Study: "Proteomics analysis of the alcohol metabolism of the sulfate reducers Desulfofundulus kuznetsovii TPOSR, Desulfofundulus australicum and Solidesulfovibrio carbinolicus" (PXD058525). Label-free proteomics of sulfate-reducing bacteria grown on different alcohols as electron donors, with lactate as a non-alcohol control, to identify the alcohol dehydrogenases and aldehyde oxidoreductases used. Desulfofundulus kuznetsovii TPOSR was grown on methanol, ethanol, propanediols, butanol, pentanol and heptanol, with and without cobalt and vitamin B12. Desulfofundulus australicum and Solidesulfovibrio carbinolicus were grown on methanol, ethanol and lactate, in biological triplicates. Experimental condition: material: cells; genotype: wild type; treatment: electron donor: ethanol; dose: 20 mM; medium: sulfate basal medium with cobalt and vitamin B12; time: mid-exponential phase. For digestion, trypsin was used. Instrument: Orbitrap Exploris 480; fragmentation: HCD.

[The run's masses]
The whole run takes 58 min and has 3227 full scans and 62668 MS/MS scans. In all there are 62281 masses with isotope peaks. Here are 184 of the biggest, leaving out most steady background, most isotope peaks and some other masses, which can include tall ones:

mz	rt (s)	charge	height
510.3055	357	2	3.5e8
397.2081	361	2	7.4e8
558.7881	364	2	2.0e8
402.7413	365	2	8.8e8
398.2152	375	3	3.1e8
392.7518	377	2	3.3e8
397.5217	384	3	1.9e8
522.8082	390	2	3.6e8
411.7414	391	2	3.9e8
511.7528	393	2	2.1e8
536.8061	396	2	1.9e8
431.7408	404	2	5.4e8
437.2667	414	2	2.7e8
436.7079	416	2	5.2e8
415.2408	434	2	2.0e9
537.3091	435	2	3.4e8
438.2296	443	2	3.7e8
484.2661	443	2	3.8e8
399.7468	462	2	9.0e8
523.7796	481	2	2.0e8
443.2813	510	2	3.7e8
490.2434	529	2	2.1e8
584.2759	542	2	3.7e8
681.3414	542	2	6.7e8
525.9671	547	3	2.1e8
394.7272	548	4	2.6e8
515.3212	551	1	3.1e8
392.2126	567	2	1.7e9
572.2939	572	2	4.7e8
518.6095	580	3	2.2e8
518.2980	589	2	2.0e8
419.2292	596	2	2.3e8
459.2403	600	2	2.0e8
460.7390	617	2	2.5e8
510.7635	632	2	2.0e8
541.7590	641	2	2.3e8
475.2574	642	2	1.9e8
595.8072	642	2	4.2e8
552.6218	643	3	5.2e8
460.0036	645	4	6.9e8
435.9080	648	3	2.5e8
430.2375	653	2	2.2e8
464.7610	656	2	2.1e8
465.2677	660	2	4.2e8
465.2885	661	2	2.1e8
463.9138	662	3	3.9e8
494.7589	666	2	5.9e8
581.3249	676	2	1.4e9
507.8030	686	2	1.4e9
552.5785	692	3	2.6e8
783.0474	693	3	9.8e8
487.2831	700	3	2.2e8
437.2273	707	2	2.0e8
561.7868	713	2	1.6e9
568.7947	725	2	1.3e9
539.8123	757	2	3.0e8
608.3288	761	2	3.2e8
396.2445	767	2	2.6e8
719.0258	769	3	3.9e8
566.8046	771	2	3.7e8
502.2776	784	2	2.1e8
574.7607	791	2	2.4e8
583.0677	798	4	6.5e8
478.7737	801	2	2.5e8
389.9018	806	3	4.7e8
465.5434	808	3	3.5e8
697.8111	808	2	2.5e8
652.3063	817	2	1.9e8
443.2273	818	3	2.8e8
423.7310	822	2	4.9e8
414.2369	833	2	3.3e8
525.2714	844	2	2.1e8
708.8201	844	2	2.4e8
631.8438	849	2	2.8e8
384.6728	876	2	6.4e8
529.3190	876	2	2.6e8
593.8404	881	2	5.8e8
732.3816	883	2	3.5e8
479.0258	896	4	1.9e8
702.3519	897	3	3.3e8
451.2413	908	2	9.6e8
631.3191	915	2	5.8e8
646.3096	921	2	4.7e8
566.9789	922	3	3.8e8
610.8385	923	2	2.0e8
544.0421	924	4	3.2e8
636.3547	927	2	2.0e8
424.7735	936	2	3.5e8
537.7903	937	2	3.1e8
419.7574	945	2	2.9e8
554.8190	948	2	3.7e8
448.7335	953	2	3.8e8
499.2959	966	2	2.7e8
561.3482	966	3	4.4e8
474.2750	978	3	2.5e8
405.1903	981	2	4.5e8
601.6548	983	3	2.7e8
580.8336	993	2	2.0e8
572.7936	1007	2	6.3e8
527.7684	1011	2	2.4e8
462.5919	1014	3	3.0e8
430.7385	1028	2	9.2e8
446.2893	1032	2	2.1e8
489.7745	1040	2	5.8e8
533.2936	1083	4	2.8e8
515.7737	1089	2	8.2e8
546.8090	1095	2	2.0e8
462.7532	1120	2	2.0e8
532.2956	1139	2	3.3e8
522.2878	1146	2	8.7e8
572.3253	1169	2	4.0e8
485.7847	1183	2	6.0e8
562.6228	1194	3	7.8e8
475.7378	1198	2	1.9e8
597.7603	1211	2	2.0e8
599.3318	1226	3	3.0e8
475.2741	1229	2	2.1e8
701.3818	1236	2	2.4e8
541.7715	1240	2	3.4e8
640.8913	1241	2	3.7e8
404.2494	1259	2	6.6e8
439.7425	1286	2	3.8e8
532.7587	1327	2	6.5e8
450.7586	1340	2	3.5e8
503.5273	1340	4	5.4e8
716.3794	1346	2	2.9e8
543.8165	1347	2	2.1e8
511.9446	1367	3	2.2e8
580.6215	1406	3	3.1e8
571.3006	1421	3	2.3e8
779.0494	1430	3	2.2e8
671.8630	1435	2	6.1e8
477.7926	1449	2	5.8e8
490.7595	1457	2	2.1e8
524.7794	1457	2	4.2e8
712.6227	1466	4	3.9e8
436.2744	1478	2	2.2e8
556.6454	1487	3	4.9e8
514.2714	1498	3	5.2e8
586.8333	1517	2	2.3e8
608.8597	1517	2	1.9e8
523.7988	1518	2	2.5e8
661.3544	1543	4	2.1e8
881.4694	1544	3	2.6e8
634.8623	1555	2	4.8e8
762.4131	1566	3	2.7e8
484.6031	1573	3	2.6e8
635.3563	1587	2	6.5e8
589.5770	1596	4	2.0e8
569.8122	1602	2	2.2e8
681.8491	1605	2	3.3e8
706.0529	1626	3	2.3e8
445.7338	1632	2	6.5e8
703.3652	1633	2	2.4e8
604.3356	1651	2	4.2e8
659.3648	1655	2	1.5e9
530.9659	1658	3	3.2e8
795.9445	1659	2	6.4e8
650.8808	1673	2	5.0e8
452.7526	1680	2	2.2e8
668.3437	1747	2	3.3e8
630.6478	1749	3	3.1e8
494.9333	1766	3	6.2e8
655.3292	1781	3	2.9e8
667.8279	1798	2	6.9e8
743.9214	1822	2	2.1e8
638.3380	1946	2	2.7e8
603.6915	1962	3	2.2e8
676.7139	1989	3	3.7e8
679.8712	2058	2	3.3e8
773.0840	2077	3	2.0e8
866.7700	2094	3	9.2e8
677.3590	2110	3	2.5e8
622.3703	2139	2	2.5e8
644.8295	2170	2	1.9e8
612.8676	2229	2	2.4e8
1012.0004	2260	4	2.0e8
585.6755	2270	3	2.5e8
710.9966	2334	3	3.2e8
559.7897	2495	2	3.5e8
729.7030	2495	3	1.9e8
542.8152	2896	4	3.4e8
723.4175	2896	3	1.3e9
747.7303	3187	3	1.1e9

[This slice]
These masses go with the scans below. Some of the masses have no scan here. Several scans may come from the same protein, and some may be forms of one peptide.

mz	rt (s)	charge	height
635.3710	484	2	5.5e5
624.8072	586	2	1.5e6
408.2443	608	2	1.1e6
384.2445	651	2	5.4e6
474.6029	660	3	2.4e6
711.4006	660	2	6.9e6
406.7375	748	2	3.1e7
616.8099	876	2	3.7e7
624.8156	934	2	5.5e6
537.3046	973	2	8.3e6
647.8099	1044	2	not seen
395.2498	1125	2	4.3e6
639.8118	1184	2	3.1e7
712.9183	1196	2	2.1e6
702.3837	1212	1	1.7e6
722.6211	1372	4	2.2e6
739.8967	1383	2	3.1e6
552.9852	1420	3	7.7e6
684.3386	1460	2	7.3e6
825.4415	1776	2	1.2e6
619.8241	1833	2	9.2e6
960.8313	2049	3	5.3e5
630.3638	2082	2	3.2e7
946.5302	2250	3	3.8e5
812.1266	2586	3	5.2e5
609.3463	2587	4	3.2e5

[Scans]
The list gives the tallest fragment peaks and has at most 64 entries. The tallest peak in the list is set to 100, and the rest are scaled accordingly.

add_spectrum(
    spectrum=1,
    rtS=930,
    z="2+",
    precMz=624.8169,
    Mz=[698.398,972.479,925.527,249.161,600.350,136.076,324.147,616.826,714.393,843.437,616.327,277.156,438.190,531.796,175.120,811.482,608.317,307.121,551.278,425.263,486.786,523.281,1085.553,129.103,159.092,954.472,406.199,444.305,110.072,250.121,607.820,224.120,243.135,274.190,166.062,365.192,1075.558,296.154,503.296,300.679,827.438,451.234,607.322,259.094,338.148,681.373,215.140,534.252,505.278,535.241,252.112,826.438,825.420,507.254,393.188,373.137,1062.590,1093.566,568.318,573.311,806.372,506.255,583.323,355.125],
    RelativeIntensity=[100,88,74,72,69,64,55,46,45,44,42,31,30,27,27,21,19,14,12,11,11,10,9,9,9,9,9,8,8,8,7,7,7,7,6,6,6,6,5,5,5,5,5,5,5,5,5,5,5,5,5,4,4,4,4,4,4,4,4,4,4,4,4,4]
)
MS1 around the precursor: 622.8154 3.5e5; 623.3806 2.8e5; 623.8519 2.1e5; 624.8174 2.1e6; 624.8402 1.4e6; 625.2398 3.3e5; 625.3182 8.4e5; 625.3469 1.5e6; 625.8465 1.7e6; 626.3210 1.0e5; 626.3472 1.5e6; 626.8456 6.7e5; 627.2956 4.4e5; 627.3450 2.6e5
Call: YLEENPTQVR
Probability correct: 0.99
Also possible: none close
Source protein: peptidoglycan lytic exotransglycosylase (C3Y92_03270, A0A4P6HIS2, Solidesulfovibrio carbinolicus)
Identified fragments:
immonium Y: 136.08
y1: 175.12
internal LE-CO: 215.14
internal LE: 243.14
a2: 249.16
internal EE: 259.09
y2: 274.19
b2: 277.16
y5++: 300.68
internal EEN-H2O: 355.13
internal EEN: 373.14
b3: 406.20
y4: 503.30
b4: 535.24
y5-NH3: 583.32
y5: 600.35
y6: 714.39
y7-H2O: 825.42
y7: 843.44
y8-H2O: 954.47
y8: 972.48
Probable co-eluting peptide: WHNIPQGQLR (2+, m/z 624.84): b2 324.15, b3 438.19, b4 551.28, y6 698.40, y7 811.48, y8 925.53, y9 1062.59

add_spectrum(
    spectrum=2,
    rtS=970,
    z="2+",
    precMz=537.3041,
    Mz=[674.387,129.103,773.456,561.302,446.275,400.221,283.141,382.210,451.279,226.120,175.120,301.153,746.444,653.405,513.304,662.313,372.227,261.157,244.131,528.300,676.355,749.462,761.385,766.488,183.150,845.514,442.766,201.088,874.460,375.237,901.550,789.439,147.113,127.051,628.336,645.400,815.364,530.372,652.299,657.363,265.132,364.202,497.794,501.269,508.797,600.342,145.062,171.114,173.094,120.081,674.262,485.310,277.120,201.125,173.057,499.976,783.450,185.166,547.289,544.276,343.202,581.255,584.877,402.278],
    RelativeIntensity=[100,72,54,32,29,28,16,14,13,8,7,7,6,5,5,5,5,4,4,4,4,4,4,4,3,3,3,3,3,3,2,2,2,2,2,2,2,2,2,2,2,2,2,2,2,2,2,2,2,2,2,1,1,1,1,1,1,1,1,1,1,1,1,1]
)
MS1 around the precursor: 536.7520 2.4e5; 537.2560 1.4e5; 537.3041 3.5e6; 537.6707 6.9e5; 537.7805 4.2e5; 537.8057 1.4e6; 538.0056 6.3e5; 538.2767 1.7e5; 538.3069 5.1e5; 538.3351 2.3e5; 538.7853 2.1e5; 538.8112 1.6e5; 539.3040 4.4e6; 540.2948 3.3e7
Call: VSGGVISLADR
Probability correct: 0.35
Also possible: VSGGVSILADR [0.15]; none of these [0.50]
Identified fragments, assuming the first:
internal SG-H2O: 127.05
internal SG: 145.06
y1: 175.12
internal IS: 201.13
b3-H2O: 226.12
b3: 244.13
b4-H2O: 283.14
b4: 301.15
a5: 372.23
b5-H2O: 382.21
b5: 400.22
a6: 485.31
b6: 513.30
parent-H2O++: 528.30
y5-NH3: 544.28
y5: 561.30
b7: 600.34
y6-NH3: 657.36
y6: 674.39
y7: 773.46

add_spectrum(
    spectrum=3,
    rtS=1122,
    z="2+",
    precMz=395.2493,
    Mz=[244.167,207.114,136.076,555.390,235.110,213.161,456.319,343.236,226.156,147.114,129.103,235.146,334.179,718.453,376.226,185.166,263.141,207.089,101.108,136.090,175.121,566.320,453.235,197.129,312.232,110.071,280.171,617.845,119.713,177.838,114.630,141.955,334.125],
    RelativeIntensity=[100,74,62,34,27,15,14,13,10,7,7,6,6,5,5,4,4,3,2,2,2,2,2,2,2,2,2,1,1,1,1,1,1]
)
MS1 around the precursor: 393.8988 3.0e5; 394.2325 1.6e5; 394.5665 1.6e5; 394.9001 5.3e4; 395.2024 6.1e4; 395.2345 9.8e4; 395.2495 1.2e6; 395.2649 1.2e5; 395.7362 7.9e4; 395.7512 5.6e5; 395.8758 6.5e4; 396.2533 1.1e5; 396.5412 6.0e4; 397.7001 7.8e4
Call: AYVLVPK
Probability correct: 0.99
Also possible: none close
Source protein: peptidoglycan lytic exotransglycosylase (C3Y92_03270, A0A4P6HIS2, Solidesulfovibrio carbinolicus)
Identified fragments:
immonium K: 101.11
y1-H2O: 129.10
immonium Y: 136.08
y1: 147.11
internal VL-CO: 185.17
internal VP: 197.13
a2: 207.11
internal VL: 213.16
y2-H2O: 226.16
b2: 235.11
internal YV-CO: 235.15
y2: 244.17
internal YV: 263.14
internal VLV: 312.23
b3: 334.18
y3: 343.24
internal YVL: 376.23
y4: 456.32
y5: 555.39
y6: 718.45

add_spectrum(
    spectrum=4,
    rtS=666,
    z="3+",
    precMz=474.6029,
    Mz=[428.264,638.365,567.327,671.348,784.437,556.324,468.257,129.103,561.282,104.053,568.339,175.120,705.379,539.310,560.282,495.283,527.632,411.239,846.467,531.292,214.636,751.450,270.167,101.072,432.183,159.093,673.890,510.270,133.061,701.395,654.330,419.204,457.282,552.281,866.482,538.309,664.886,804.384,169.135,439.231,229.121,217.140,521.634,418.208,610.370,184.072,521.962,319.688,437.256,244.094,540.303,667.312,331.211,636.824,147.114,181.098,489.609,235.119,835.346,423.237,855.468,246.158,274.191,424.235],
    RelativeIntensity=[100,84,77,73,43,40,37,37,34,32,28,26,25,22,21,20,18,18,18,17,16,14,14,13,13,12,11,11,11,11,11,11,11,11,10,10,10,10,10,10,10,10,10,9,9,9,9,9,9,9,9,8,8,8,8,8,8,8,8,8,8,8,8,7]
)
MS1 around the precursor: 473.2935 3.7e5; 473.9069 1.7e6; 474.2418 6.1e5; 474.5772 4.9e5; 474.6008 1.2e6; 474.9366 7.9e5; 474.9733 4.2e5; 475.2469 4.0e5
Call: KPAGNVAIDQPGVR
Probability correct: 0.99
Also possible: none close
Source protein: peptidoglycan lytic exotransglycosylase (C3Y92_03270, A0A4P6HIS2, Solidesulfovibrio carbinolicus)
Identified fragments:
immonium Q: 101.07
y1: 175.12
y4++: 214.64
internal ID: 229.12
internal DQ: 244.09
y2: 274.19
b7++: 319.69
y3: 331.21
y4-NH3: 411.24
y4: 428.26
internal PAGNV: 439.23
b5: 468.26
internal PAGNVA: 510.27
y5: 556.32
b6: 567.33
a7: 610.37
b7: 638.37
y6-NH3: 654.33
y6: 671.35
b8: 751.45
y7: 784.44
y8: 855.47
b9: 866.48

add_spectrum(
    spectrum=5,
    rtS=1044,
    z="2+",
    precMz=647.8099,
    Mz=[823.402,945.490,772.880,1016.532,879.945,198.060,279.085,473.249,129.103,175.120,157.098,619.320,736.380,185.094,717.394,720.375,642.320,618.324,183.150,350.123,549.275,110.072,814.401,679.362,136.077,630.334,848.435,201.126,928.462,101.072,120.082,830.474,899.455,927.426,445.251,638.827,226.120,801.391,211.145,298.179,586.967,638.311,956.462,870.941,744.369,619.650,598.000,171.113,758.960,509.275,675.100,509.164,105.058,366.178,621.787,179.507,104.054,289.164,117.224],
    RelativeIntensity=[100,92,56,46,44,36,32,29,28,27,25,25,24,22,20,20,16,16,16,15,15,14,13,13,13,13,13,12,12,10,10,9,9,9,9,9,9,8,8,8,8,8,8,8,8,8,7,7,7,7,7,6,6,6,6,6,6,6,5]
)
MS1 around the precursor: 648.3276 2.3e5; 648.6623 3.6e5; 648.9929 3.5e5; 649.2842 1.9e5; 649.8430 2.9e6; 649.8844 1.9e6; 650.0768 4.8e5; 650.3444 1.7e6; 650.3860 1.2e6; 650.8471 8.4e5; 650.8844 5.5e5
Call: M[Oxidation]MAPQFQQAAR
Probability correct: 0.50
Also possible: MM[Oxidation]APQFQQAAR [0.45]
Source protein: Thioredoxin (C3Y92_06075, A0A4P6HI54, Solidesulfovibrio carbinolicus)
Identified fragments, assuming the first:
immonium Q: 101.07
immonium M: 104.05
immonium F: 120.08
y1: 175.12
b2: 279.09
b3: 350.12
y4: 445.25
y8++: 473.25
y6: 720.38
y7: 848.44
y8-NH3: 928.46
y8: 945.49
y9: 1016.53

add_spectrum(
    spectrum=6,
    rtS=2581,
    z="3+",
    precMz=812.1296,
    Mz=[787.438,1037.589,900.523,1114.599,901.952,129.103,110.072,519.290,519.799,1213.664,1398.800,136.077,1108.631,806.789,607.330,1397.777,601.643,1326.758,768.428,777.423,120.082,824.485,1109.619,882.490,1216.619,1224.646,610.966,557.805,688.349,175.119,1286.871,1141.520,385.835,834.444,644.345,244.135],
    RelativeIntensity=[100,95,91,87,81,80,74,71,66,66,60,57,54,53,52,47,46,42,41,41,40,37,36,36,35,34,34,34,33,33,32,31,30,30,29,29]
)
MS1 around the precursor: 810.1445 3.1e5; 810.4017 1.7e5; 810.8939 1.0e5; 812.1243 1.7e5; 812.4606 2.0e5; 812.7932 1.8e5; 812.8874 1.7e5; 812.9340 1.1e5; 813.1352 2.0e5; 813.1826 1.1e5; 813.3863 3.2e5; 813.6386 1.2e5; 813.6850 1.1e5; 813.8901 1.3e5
Call: LETGRFEPALVLAHLDALALER
Probability correct: 0.90
Also possible: none close
Source protein: histidine kinase (C3Y92_13090, A0A4P6I2P5, Solidesulfovibrio carbinolicus)
Identified fragments:
immonium H: 110.07
immonium F: 120.08
y1: 175.12
y9++: 519.29
b10++: 557.81
b11++: 607.33
y7: 787.44
b15++: 824.49
y8-H2O: 882.49
y8: 900.52
y9: 1037.59
y10: 1108.63
b10: 1114.60
b11: 1213.66
b12: 1326.76
b13: 1397.78

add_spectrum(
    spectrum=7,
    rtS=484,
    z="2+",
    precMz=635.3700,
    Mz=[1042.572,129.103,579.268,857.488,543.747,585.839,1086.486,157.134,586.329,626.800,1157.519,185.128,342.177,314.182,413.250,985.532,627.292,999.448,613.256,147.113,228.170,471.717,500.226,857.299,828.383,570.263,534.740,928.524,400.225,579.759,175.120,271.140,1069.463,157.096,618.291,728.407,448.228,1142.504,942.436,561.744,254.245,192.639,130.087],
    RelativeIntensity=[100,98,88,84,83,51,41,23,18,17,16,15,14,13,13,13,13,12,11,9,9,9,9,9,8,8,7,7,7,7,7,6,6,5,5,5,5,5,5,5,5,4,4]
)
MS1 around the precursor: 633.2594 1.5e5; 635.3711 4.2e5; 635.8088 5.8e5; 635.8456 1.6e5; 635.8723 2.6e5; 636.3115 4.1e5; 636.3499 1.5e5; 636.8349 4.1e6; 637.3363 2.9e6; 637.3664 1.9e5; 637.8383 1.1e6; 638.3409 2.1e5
Call: VKGGAPGQVTVTR
Probability correct: 0.95
Also possible: none close
Source protein: DUF814 domain-containing protein (C3Y92_13195, A0A4P6I2Q8, Solidesulfovibrio carbinolicus)
Identified fragments:
y1: 175.12
b2: 228.17
internal KGGA: 314.18
b5: 413.25
y12++: 585.84
y8: 857.49
y9: 928.52
y10: 985.53
y11: 1042.57

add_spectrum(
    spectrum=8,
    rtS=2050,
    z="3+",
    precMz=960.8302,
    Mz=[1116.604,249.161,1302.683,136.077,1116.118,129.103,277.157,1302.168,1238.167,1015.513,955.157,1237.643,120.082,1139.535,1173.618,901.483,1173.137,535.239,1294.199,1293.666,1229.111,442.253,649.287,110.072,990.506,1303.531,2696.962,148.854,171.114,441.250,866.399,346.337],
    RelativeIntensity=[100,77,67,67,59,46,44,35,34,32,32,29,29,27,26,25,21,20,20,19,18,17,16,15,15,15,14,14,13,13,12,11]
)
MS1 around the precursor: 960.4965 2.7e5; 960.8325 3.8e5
Call: YLEENPTQVREYLTKNPSYIFFK at M+1
Probability correct: 0.90
Also possible: none close
Source protein: peptidoglycan lytic exotransglycosylase (C3Y92_03270, A0A4P6HIS2, Solidesulfovibrio carbinolicus)
Identified fragments:
immonium F: 120.08
y1-H2O: 129.10
immonium Y: 136.08
a2: 249.16
b2: 277.16
y3: 441.25
b4: 535.24
b5: 649.29
y7: 901.48
y8: 1015.51
y18++: 1116.12
y19++: 1173.14
y20-NH3++: 1229.11
y20++: 1237.64
b21++: 1293.67
y21++: 1302.17

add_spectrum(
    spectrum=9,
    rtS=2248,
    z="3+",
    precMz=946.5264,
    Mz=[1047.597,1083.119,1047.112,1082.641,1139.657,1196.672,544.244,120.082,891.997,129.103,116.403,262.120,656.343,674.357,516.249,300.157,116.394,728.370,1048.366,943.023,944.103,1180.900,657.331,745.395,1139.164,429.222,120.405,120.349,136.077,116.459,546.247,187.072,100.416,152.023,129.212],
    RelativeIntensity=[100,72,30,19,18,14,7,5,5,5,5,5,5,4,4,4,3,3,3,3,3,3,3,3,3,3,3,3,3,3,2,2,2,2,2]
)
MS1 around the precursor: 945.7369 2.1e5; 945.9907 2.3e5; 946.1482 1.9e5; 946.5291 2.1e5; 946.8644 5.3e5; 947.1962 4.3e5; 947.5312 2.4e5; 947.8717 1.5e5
Call: EGLFNIAPITPEIVATGRPASSIQVTR
Probability correct: 0.60
Also possible: none of these [0.40]
Source protein: HTH-type transcriptional regulatory protein TyrR (C3Y92_00220, A0A4P6HIZ5, Solidesulfovibrio carbinolicus), if the peptide is right
Identified fragments:
immonium F: 120.08
b2: 187.07
b3: 300.16
b4-H2O: 429.22
b5-NH3: 544.24
b6-H2O: 656.34
b6-NH3: 657.33
b6: 674.36
b7-NH3: 728.37
b7: 745.40
y20++: 1047.11
y22++: 1139.16

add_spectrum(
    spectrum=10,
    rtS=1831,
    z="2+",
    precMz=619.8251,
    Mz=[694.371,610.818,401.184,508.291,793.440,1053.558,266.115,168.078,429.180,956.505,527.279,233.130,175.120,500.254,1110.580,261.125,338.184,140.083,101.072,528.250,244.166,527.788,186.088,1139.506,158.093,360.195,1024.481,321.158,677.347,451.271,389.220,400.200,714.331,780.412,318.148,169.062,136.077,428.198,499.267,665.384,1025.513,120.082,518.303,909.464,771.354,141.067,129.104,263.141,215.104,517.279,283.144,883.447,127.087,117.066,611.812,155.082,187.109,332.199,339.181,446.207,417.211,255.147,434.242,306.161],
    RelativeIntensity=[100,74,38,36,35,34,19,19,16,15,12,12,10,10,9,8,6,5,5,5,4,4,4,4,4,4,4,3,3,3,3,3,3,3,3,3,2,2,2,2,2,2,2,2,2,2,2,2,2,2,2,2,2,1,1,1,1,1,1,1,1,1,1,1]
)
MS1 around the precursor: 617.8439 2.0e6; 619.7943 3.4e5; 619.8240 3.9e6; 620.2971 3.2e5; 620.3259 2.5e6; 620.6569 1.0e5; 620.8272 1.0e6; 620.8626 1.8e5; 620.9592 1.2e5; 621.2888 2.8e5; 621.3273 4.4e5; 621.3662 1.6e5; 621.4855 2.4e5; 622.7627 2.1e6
Call: QGPYVWGIYR
Probability correct: 0.99
Also possible: none close
Source protein: peptidoglycan lytic exotransglycosylase (C3Y92_03270, A0A4P6HIS2, Solidesulfovibrio carbinolicus)
Identified fragments:
a1: 101.07
internal GP-CO: 127.09
immonium Y: 136.08
internal GP: 155.08
a2: 158.09
b2-H2O: 168.08
b2-NH3: 169.06
y1: 175.12
b2: 186.09
internal PY-CO: 233.13
a3: 255.15
internal PY: 261.13
internal YV: 263.14
b3-NH3: 266.12
b3: 283.14
internal GPY: 318.15
y2-NH3: 321.16
y2: 338.18
internal PYV: 360.20
b4-H2O: 428.20
b4-NH3: 429.18
y3-NH3: 434.24
b4: 446.21
y3: 451.27
y4: 508.29
y8++: 527.28
b5-NH3: 528.25
parent-H2O++: 610.82
y5-NH3: 677.35
y5: 694.37
b6-NH3: 714.33
b7-NH3: 771.35
y6: 793.44
b8-H2O: 883.45
y7: 956.51
y8: 1053.56
y9: 1110.58

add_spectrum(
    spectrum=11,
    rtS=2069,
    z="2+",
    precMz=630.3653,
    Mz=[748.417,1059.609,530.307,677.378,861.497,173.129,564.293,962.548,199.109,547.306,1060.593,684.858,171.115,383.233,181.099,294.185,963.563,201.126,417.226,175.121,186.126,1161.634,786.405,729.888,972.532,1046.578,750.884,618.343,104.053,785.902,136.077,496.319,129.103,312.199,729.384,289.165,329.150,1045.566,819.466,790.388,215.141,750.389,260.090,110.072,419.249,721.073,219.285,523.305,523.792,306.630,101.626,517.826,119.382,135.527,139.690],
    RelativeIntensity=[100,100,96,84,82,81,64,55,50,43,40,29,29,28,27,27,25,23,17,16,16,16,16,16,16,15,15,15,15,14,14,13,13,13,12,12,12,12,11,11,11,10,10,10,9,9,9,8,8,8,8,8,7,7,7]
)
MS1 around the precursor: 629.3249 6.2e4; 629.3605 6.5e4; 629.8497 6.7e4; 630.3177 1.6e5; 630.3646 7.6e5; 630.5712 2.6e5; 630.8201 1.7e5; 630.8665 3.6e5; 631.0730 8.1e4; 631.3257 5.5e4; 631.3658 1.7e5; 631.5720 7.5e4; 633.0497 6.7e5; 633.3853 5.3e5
Call: SIPTLALFQGGR
Probability correct: 0.99
Also possible: none close
Source protein: Thioredoxin (C3Y92_06075, A0A4P6HI54, Solidesulfovibrio carbinolicus)
Identified fragments:
internal PT-CO: 171.12
a2: 173.13
y1: 175.12
internal PT-H2O: 181.10
internal PT: 199.11
b2: 201.13
internal TL: 215.14
y3: 289.17
internal PTLA: 383.23
y4: 417.23
internal PTLAL: 496.32
y10++: 530.31
y5: 564.29
y6: 677.38
y7: 748.42
y8: 861.50
y9: 962.55
y10: 1059.61

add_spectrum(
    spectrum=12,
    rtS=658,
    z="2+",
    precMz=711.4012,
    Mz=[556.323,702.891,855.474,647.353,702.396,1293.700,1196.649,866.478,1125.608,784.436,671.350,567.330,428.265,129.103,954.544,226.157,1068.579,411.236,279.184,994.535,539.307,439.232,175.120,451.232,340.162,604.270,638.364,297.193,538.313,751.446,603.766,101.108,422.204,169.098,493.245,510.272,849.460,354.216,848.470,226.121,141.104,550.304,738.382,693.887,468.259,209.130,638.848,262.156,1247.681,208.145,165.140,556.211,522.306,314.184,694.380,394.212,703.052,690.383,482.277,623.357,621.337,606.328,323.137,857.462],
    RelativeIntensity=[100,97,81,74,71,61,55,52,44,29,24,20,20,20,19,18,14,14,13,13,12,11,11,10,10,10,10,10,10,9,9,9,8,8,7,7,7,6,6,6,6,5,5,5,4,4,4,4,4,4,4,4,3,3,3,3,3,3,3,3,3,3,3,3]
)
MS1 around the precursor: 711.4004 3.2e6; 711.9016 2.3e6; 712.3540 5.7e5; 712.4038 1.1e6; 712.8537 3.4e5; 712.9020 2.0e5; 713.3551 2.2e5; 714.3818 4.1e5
The same neutral mass as scan 4, in a different charge state and at about the same time. Shared peaks include that scan's b8, b9, y1, y4, y5, y6, y7 and y8.
Call: KPAGNVAIDQPGVR
Probability correct: 0.99
Also possible: none close
Source protein: peptidoglycan lytic exotransglycosylase (C3Y92_03270, A0A4P6HIS2, Solidesulfovibrio carbinolicus)
Identified fragments:
a1: 101.11
internal PA-CO: 141.10
internal PA: 169.10
y1: 175.12
b2-H2O: 208.15
b2-NH3: 209.13
internal QP: 226.12
b2: 226.16
b3-H2O: 279.18
b3: 297.19
y3-NH3: 314.18
internal PAGN: 340.16
b4: 354.22
y4-NH3: 411.24
y4: 428.27
internal PAGNV: 439.23
b5-NH3: 451.23
b5: 468.26
internal PAGNVA: 510.27
b6-NH3: 550.30
y5: 556.32
b6: 567.33
b7-NH3: 621.34
b7: 638.36
y13++: 647.35
y6: 671.35
parent-H2O++: 702.40
parent-NH3++: 702.89
b8: 751.45
y7: 784.44
b9-H2O: 848.47
b9-NH3: 849.46
y8: 855.47
b9: 866.48
y9: 954.54
b10: 994.54
y10: 1068.58
y11: 1125.61
y12: 1196.65
b13: 1247.68
y13: 1293.70

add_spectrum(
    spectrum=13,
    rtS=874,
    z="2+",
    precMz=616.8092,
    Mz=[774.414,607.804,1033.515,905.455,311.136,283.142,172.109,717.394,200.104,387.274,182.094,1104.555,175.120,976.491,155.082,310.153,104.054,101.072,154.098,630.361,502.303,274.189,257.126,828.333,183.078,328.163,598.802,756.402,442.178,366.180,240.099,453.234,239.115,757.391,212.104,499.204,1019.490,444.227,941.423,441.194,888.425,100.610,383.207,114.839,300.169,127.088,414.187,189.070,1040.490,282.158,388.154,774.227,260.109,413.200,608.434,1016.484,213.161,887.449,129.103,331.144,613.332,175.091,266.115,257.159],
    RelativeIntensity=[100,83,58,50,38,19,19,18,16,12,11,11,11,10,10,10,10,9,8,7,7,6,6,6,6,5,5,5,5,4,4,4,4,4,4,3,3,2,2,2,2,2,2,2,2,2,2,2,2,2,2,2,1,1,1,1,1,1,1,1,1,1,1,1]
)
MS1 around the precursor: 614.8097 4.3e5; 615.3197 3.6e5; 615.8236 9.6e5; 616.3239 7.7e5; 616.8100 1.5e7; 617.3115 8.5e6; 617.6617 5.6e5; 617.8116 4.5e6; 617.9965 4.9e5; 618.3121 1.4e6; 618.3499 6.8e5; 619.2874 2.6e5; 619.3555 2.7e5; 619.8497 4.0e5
Call: QAGAMGSQDIVR
Probability correct: 0.99
Also possible: none close
Source protein: Thioredoxin (C3Y92_06075, A0A4P6HI54, Solidesulfovibrio carbinolicus)
Identified fragments:
a1: 101.07
immonium M: 104.05
a2: 172.11
y1: 175.12
b2-H2O: 182.09
b2-NH3: 183.08
internal MG: 189.07
b2: 200.10
internal IV: 213.16
b3-H2O: 239.12
b3-NH3: 240.10
b3: 257.13
internal GAM: 260.11
y2: 274.19
a4: 300.17
b4-H2O: 310.15
b4-NH3: 311.14
b4: 328.16
internal AGAM: 331.14
y3: 387.27
b5-H2O: 441.19
b5-NH3: 442.18
y8-H2O++: 444.23
y8++: 453.23
b6-NH3: 499.20
y4: 502.30
parent-H2O++: 607.80
y5-NH3: 613.33
y5: 630.36
y6: 717.39
y7-H2O: 756.40
y7-NH3: 757.39
y7: 774.41
b9-H2O: 828.33
y8-H2O: 887.45
y8-NH3: 888.43
y8: 905.46
b10-H2O: 941.42
y9: 976.49
y10-NH3: 1016.48
y10: 1033.52
b11-H2O: 1040.49
y11: 1104.56

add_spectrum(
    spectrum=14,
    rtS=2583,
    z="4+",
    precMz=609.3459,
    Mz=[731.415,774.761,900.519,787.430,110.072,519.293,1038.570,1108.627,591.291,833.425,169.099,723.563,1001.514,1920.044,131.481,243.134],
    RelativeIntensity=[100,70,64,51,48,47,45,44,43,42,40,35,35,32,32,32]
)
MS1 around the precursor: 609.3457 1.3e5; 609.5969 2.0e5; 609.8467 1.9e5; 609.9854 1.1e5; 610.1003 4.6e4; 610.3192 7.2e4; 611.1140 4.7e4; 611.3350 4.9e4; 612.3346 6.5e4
The same neutral mass as scan 6, at another charge and at about the same time. Recurring here: that scan's y7, y8, y9++ and y10.
Call: LETGRFEPALVLAHLDALALER
Probability correct: 0.90
Also possible: none close
Source protein: histidine kinase (C3Y92_13090, A0A4P6I2P5, Solidesulfovibrio carbinolicus)
Identified fragments:
immonium H: 110.07
internal PA: 169.10
b2: 243.13
y9++: 519.29
y20+++: 731.42
y7: 787.43
b7: 833.43
y8: 900.52
b9: 1001.51
y10: 1108.63

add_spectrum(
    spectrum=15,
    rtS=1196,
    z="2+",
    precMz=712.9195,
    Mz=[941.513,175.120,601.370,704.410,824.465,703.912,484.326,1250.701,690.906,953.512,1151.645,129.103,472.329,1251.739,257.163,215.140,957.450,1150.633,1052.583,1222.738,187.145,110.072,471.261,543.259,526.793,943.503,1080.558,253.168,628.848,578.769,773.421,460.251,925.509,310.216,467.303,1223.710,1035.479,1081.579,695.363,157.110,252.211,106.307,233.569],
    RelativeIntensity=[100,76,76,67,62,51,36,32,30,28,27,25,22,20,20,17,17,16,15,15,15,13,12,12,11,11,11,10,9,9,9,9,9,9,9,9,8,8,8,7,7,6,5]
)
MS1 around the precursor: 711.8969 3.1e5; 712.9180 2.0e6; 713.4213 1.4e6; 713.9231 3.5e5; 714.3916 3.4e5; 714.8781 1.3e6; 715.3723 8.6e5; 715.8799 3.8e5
Call: LTLRPAGDEVVVR
Probability correct: 0.99
Also possible: none close
Source protein: histidine kinase (C3Y92_13090, A0A4P6I2P5, Solidesulfovibrio carbinolicus)
Identified fragments:
y1-H2O: 157.11
y1: 175.12
a2: 187.15
b2: 215.14
y2-NH3: 257.16
b3-H2O: 310.22
b4-NH3: 467.30
y9++: 471.26
y4: 472.33
b4: 484.33
b10++: 526.79
y5: 601.37
parent-H2O++: 703.91
parent-NH3++: 704.41
y7: 773.42
b8: 824.47
y9: 941.51
b9: 953.51
b10: 1052.58
b11: 1151.65
b12: 1250.70

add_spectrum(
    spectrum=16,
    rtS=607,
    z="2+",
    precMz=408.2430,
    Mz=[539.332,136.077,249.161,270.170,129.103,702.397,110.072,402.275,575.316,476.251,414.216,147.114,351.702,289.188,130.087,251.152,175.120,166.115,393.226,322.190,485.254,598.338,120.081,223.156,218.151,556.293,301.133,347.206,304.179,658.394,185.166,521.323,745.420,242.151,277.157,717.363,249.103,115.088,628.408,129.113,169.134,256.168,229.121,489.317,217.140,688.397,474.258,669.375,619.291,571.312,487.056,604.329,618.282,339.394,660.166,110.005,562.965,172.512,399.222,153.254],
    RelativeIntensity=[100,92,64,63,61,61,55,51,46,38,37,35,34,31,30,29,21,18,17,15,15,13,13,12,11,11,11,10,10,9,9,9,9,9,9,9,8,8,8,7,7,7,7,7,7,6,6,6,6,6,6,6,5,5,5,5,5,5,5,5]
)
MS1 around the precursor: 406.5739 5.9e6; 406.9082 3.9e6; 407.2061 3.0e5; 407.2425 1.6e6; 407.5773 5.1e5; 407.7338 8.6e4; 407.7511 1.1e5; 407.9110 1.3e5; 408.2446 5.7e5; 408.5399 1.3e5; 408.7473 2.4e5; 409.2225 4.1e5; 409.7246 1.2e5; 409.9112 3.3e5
Call: LYHLAAK
Probability correct: 0.95
Also possible: none close
Source protein: DUF814 domain-containing protein (C3Y92_13195, A0A4P6I2Q8, Solidesulfovibrio carbinolicus)
Identified fragments:
immonium H: 110.07
y1-H2O: 129.10
y1-NH3: 130.09
immonium Y: 136.08
y1: 147.11
y2: 218.15
internal HL-CO: 223.16
a2: 249.16
internal HL: 251.15
internal LAA: 256.17
y5++: 270.17
b2: 277.16
y3: 289.19
internal YH: 301.13
internal HLA: 322.19
y6++: 351.70
internal HLAA: 393.23
y4: 402.28
b3: 414.22
internal YHLA: 485.25
y5: 539.33
b5: 598.34
b6: 669.38
y6: 702.40

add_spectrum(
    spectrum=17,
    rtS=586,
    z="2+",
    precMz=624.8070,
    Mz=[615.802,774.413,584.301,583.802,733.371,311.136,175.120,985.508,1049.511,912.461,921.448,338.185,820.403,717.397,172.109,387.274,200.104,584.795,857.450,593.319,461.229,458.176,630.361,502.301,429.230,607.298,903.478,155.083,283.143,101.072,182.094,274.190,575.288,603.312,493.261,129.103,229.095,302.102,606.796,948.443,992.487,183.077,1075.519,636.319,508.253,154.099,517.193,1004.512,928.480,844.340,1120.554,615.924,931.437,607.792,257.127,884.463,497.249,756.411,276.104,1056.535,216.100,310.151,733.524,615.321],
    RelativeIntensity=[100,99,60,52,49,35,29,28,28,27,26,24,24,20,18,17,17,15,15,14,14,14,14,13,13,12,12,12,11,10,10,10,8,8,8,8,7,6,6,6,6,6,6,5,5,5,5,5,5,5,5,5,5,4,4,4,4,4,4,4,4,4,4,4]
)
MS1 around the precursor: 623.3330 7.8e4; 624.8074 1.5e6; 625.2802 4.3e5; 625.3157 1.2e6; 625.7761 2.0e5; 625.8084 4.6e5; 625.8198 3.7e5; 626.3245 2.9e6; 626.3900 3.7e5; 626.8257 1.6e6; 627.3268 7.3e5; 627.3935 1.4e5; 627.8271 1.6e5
Against scan 13, this peptide measures about 16.00 Da heavier. Recurring here: scan 13's b3, y1, y2, y3, y4, y5, y6 and y7. Moved by the same mass, divided by the ion's charge: that scan's y8 to 921.45, y8++ to 461.23, y9 to 992.49, y10 to 1049.51, y11 to 1120.55.
Call: QAGAM[Oxidation]GSQDIVR
Probability correct: 0.99
Also possible: none close
Source protein: Thioredoxin (C3Y92_06075, A0A4P6HI54, Solidesulfovibrio carbinolicus)
Identified fragments:
a1: 101.07
a2: 172.11
y1: 175.12
b2-H2O: 182.09
b2-NH3: 183.08
b2: 200.10
internal SQ: 216.10
b3: 257.13
y2: 274.19
internal GAM[Oxidation]: 276.10
b4-H2O: 310.15
b4-NH3: 311.14
y3: 387.27
y8-CH4SO++: 429.23
b5-NH3: 458.18
y8++: 461.23
y4: 502.30
parent-H2O++: 615.80
y5: 630.36
y6: 717.40
y7-H2O: 756.41
y7: 774.41
b9-H2O: 844.34
y8-CH4SO: 857.45
y8: 921.45
y10-CH4SO: 985.51
y9: 992.49
y10: 1049.51
y11: 1120.55
Probable co-eluting peptide: DGEQSPGATMTR (2+, m/z 625.28): b3 302.10, b5 517.19, y6 636.32, y7 733.37, y8 820.40

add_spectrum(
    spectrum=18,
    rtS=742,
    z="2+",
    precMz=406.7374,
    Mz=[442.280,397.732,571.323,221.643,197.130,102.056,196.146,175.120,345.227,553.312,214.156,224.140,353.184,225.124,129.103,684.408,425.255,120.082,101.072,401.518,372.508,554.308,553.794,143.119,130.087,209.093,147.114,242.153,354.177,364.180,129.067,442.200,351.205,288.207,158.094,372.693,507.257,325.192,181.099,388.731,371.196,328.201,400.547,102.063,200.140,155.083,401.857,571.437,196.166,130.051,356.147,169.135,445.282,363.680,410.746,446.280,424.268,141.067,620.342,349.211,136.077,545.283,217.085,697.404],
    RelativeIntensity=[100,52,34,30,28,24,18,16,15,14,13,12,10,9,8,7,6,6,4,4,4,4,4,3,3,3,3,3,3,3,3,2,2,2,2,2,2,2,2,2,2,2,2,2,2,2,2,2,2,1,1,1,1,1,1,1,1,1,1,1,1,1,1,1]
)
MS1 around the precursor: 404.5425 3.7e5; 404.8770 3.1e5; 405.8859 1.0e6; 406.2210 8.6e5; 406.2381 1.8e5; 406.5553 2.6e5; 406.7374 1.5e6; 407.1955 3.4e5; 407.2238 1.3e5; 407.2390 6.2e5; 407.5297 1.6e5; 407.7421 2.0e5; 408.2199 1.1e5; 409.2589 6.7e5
Call: QLEPGIR
Probability correct: 0.99
Also possible: none close
Source protein: Thioredoxin (C3Y92_06075, A0A4P6HI54, Solidesulfovibrio carbinolicus)
Identified fragments:
a1: 101.07
immonium E: 102.06
internal PG: 155.08
y1-NH3: 158.09
y1: 175.12
a2: 214.16
y4++: 221.64
b2-H2O: 224.14
b2-NH3: 225.12
b2: 242.15
y2: 288.21
y3-NH3: 328.20
y3: 345.23
b3-H2O: 353.18
b3: 371.20
parent-H2O++: 397.73
y4-H2O: 424.27
y4-NH3: 425.26
y4: 442.28
b5-H2O: 507.26
y5-H2O: 553.31
y5: 571.32
b6-H2O: 620.34
y6: 684.41

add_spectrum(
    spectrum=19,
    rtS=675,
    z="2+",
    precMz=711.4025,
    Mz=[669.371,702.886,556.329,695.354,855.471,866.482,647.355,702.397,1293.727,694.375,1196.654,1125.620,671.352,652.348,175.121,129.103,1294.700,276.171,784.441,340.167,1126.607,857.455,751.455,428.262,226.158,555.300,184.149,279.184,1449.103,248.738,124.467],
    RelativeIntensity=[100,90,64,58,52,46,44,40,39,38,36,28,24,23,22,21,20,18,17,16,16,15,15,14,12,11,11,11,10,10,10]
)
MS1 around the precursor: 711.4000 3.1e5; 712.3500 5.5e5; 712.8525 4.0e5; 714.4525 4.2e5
Same precursor as scan 12 and at about the same time. Shared peaks include that scan's y4, y5, y6, y7, y8, y11, y12 and y13++.
Call: KPAGNVAIDQPGVR
Probability correct: 0.99
Also possible: none close
Source protein: peptidoglycan lytic exotransglycosylase (C3Y92_03270, A0A4P6HIS2, Solidesulfovibrio carbinolicus)
Identified fragments:
y1: 175.12
b2: 226.16
b3-H2O: 279.18
internal PAGN: 340.17
y4: 428.26
y5: 556.33
y13++: 647.36
y6: 671.35
parent-H2O++: 702.40
parent-NH3++: 702.89
b8: 751.46
y7: 784.44
y8: 855.47
b9: 866.48
y11: 1125.62
y12: 1196.65

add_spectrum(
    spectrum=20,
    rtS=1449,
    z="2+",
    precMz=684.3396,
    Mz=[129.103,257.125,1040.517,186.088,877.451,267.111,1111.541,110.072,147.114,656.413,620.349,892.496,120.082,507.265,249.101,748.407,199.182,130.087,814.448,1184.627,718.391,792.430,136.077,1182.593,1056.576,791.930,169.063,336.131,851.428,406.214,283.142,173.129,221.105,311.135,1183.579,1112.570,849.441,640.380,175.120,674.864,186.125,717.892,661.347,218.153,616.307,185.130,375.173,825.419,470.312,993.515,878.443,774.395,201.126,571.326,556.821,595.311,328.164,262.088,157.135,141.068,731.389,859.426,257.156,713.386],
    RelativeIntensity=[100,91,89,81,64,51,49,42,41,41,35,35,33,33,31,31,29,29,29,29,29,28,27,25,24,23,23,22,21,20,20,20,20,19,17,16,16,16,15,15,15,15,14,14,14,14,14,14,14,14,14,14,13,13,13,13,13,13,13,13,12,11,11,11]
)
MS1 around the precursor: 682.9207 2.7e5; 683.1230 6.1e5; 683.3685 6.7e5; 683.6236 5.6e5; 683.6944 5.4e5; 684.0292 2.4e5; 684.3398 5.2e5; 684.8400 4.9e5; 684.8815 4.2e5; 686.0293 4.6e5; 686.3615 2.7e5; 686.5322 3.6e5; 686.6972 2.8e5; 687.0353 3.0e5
Call: ANAAYEQLTGMAK
Probability correct: 0.99
Also possible: none close
Source protein: HTH-type transcriptional regulatory protein TyrR (C3Y92_00220, A0A4P6HIZ5, Solidesulfovibrio carbinolicus)
Identified fragments:
y1-H2O: 129.10
y1-NH3: 130.09
immonium Y: 136.08
y1: 147.11
b2-NH3: 169.06
b2: 186.09
y2-NH3: 201.13
y2: 218.15
b3: 257.13
b4-NH3: 311.14
b4: 328.16
y4: 406.21
y5: 507.27
y6: 620.35
y7-NH3: 731.39
y7: 748.41
y8: 877.45
y9: 1040.52
y10: 1111.54
y11: 1182.59

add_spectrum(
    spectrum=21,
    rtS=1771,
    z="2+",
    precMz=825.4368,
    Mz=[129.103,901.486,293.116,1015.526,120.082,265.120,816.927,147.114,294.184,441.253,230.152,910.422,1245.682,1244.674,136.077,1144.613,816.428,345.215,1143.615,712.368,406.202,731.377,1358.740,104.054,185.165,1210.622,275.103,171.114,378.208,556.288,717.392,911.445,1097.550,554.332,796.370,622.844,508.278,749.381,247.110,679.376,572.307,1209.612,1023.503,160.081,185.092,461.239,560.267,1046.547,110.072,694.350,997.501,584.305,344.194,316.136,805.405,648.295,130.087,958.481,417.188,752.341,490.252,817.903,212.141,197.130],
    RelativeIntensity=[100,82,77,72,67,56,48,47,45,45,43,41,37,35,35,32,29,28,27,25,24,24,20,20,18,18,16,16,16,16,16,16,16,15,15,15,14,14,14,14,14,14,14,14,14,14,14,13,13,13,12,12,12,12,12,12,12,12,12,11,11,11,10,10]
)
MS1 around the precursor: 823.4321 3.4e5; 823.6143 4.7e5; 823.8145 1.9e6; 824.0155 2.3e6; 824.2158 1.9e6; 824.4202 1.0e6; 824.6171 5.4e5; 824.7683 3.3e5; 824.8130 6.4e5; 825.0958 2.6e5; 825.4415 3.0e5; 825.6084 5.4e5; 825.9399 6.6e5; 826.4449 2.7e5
Call: EYLTKNPSYIFFK
Probability correct: 0.99
Also possible: none close
Source protein: peptidoglycan lytic exotransglycosylase (C3Y92_03270, A0A4P6HIS2, Solidesulfovibrio carbinolicus)
Identified fragments:
immonium F: 120.08
y1-H2O: 129.10
y1-NH3: 130.09
immonium Y: 136.08
y1: 147.11
internal PS: 185.09
internal TK-H2O: 212.14
internal TK: 230.15
a2: 265.12
b2-H2O: 275.10
b2: 293.12
y2: 294.18
internal TKN: 344.19
a3: 378.21
b3: 406.20
y3: 441.25
internal PSYI: 461.24
y4: 554.33
y9++: 572.31
y10++: 622.84
y11++: 679.38
y5: 717.39
b6-H2O: 731.38
b6: 749.38
parent-H2O++: 816.43
parent-NH3++: 816.93
y7: 901.49
y8-H2O: 997.50
y8: 1015.53
y9: 1143.62
y9 M+1: 1144.61
b10: 1209.61
b10 M+1: 1210.62
y10: 1244.67
y10 M+1: 1245.68

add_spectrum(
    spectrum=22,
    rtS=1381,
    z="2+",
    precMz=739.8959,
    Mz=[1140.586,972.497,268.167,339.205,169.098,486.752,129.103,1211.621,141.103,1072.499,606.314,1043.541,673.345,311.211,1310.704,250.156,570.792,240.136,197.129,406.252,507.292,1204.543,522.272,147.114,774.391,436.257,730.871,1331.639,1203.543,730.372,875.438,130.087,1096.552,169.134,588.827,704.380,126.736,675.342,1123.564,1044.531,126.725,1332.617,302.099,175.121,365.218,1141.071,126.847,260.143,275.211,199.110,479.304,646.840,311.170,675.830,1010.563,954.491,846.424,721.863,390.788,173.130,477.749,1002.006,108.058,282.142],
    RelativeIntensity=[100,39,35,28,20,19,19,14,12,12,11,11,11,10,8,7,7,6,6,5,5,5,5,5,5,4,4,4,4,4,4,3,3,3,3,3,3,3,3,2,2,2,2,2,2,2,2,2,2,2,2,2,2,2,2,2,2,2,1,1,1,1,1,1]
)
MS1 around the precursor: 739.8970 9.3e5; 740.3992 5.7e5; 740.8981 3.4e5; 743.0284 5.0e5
Call: APVAPAPTTPWNTR
Probability correct: 0.99
Also possible: none close
Source protein: peptidoglycan lytic exotransglycosylase (C3Y92_03270, A0A4P6HIS2, Solidesulfovibrio carbinolicus)
Identified fragments:
a2: 141.10
b2: 169.10
internal PV-CO: 169.13
y1: 175.12
internal PV: 197.13
internal PT: 199.11
internal APA: 240.14
b3-H2O: 250.16
b3: 268.17
a4: 311.21
b4: 339.21
internal PVAP: 365.22
b5: 436.26
y8-H2O++: 477.75
a6: 479.30
y8++: 486.75
b6: 507.29
y9++: 522.27
y10++: 570.79
y11++: 606.31
y12-H2O++: 646.84
y5: 673.35
y13++: 704.38
y6: 774.39
y7: 875.44
y8-H2O: 954.49
y8: 972.50
y9: 1043.54
y10-NH3: 1123.56
y10: 1140.59
y11: 1211.62
y12: 1310.70

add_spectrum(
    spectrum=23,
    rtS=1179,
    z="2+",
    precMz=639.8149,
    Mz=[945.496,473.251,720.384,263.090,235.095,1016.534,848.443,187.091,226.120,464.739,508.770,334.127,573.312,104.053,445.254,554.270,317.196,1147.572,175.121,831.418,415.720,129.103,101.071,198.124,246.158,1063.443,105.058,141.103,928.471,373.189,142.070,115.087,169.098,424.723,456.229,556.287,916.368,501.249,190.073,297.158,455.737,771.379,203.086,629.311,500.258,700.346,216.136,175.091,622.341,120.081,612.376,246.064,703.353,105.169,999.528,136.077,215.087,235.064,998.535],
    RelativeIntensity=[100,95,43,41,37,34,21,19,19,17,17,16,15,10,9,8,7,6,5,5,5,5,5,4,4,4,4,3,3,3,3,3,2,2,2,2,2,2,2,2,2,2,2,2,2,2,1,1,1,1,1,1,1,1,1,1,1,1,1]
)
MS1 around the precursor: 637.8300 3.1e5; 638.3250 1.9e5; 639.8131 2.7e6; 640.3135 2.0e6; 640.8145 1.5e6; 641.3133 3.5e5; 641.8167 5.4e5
Call: MMAPQFQQAAR
Probability correct: 0.99
Also possible: none close
Source protein: Thioredoxin (C3Y92_06075, A0A4P6HI54, Solidesulfovibrio carbinolicus)
Identified fragments:
immonium Q: 101.07
immonium M: 104.05
immonium F: 120.08
internal AP-CO: 141.10
internal AP: 169.10
internal MA-CO: 175.09
y1: 175.12
internal PQ-CO: 198.12
internal MA: 203.09
internal PQ: 226.12
a2: 235.10
y2: 246.16
b2: 263.09
internal APQ: 297.16
y3: 317.20
b3: 334.13
internal PQF: 373.19
y7++: 424.72
y4: 445.25
y8-NH3++: 464.74
y8++: 473.25
y9-NH3++: 500.26
internal PQFQ: 501.25
y9++: 508.77
y5-NH3: 556.29
y5: 573.31
internal PQFQQ: 629.31
internal PQFQQA: 700.35
y6-NH3: 703.35
y6: 720.38
y7-NH3: 831.42
y7: 848.44
y8-NH3: 928.47
y8: 945.50
y9: 1016.53
y10: 1147.57

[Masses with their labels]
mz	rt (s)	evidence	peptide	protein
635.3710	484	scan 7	VKGGAPGQVTVTR	DUF814 domain-containing protein (A0A4P6I2Q8)
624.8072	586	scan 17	QAGAM[Oxidation]GSQDIVR	Thioredoxin (A0A4P6HI54)
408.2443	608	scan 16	LYHLAAK	DUF814 domain-containing protein (A0A4P6I2Q8)
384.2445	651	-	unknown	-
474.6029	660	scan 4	KPAGNVAIDQPGVR	peptidoglycan lytic exotransglycosylase (A0A4P6HIS2)
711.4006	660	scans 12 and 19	KPAGNVAIDQPGVR	peptidoglycan lytic exotransglycosylase (A0A4P6HIS2)
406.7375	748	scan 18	QLEPGIR	Thioredoxin (A0A4P6HI54)
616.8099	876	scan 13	QAGAMGSQDIVR	Thioredoxin (A0A4P6HI54)
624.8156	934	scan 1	YLEENPTQVR	peptidoglycan lytic exotransglycosylase (A0A4P6HIS2)
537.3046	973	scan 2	VSGGVISLADR (only a guess)	-
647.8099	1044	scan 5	M[Oxidation]MAPQFQQAAR (site uncertain)	Thioredoxin (A0A4P6HI54)
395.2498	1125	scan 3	AYVLVPK	peptidoglycan lytic exotransglycosylase (A0A4P6HIS2)
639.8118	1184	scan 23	MMAPQFQQAAR	Thioredoxin (A0A4P6HI54)
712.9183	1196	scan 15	LTLRPAGDEVVVR	histidine kinase (A0A4P6I2P5)
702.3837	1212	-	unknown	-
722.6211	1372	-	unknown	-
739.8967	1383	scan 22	APVAPAPTTPWNTR	peptidoglycan lytic exotransglycosylase (A0A4P6HIS2)
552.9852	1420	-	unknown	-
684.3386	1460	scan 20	ANAAYEQLTGMAK	HTH-type transcriptional regulatory protein TyrR (A0A4P6HIZ5)
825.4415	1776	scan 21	EYLTKNPSYIFFK	peptidoglycan lytic exotransglycosylase (A0A4P6HIS2)
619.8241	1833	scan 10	QGPYVWGIYR	peptidoglycan lytic exotransglycosylase (A0A4P6HIS2)
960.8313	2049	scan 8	YLEENPTQVREYLTKNPSYIFFK at M+1	peptidoglycan lytic exotransglycosylase (A0A4P6HIS2)
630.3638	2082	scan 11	SIPTLALFQGGR	Thioredoxin (A0A4P6HI54)
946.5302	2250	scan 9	EGLFNIAPITPEIVATGRPASSIQVTR (uncertain)	HTH-type transcriptional regulatory protein TyrR (A0A4P6HIZ5), if the peptide is right
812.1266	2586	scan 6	LETGRFEPALVLAHLDALALER	histidine kinase (A0A4P6I2P5)
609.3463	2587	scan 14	LETGRFEPALVLAHLDALALER	histidine kinase (A0A4P6I2P5)

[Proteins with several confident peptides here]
- Scans 1, 3, 4, 8, 10, 12, 19, 21 and 22: 7 peptides of peptidoglycan lytic exotransglycosylase (C3Y92_03270, A0A4P6HIS2, Solidesulfovibrio carbinolicus). These scans cover residues 60-73, 101-114, 171-180, 274-296 and 389-395 of its 395 residues.
- Scans 5, 11, 13, 17, 18 and 23: 4 peptides of Thioredoxin (C3Y92_06075, A0A4P6HI54, Solidesulfovibrio carbinolicus). These scans cover residues 74-91, 111-122 and 127-138 of its 146 residues.
- Scans 6, 14 and 15: 2 peptides of histidine kinase (C3Y92_13090, A0A4P6I2P5, Solidesulfovibrio carbinolicus). These scans cover residues 326-347 and 402-414 of its 498 residues.
- Scans 7 and 16: 2 peptides of DUF814 domain-containing protein (C3Y92_13195, A0A4P6I2Q8, Solidesulfovibrio carbinolicus). These scans cover residues 332-338 and 477-489 of its 509 residues.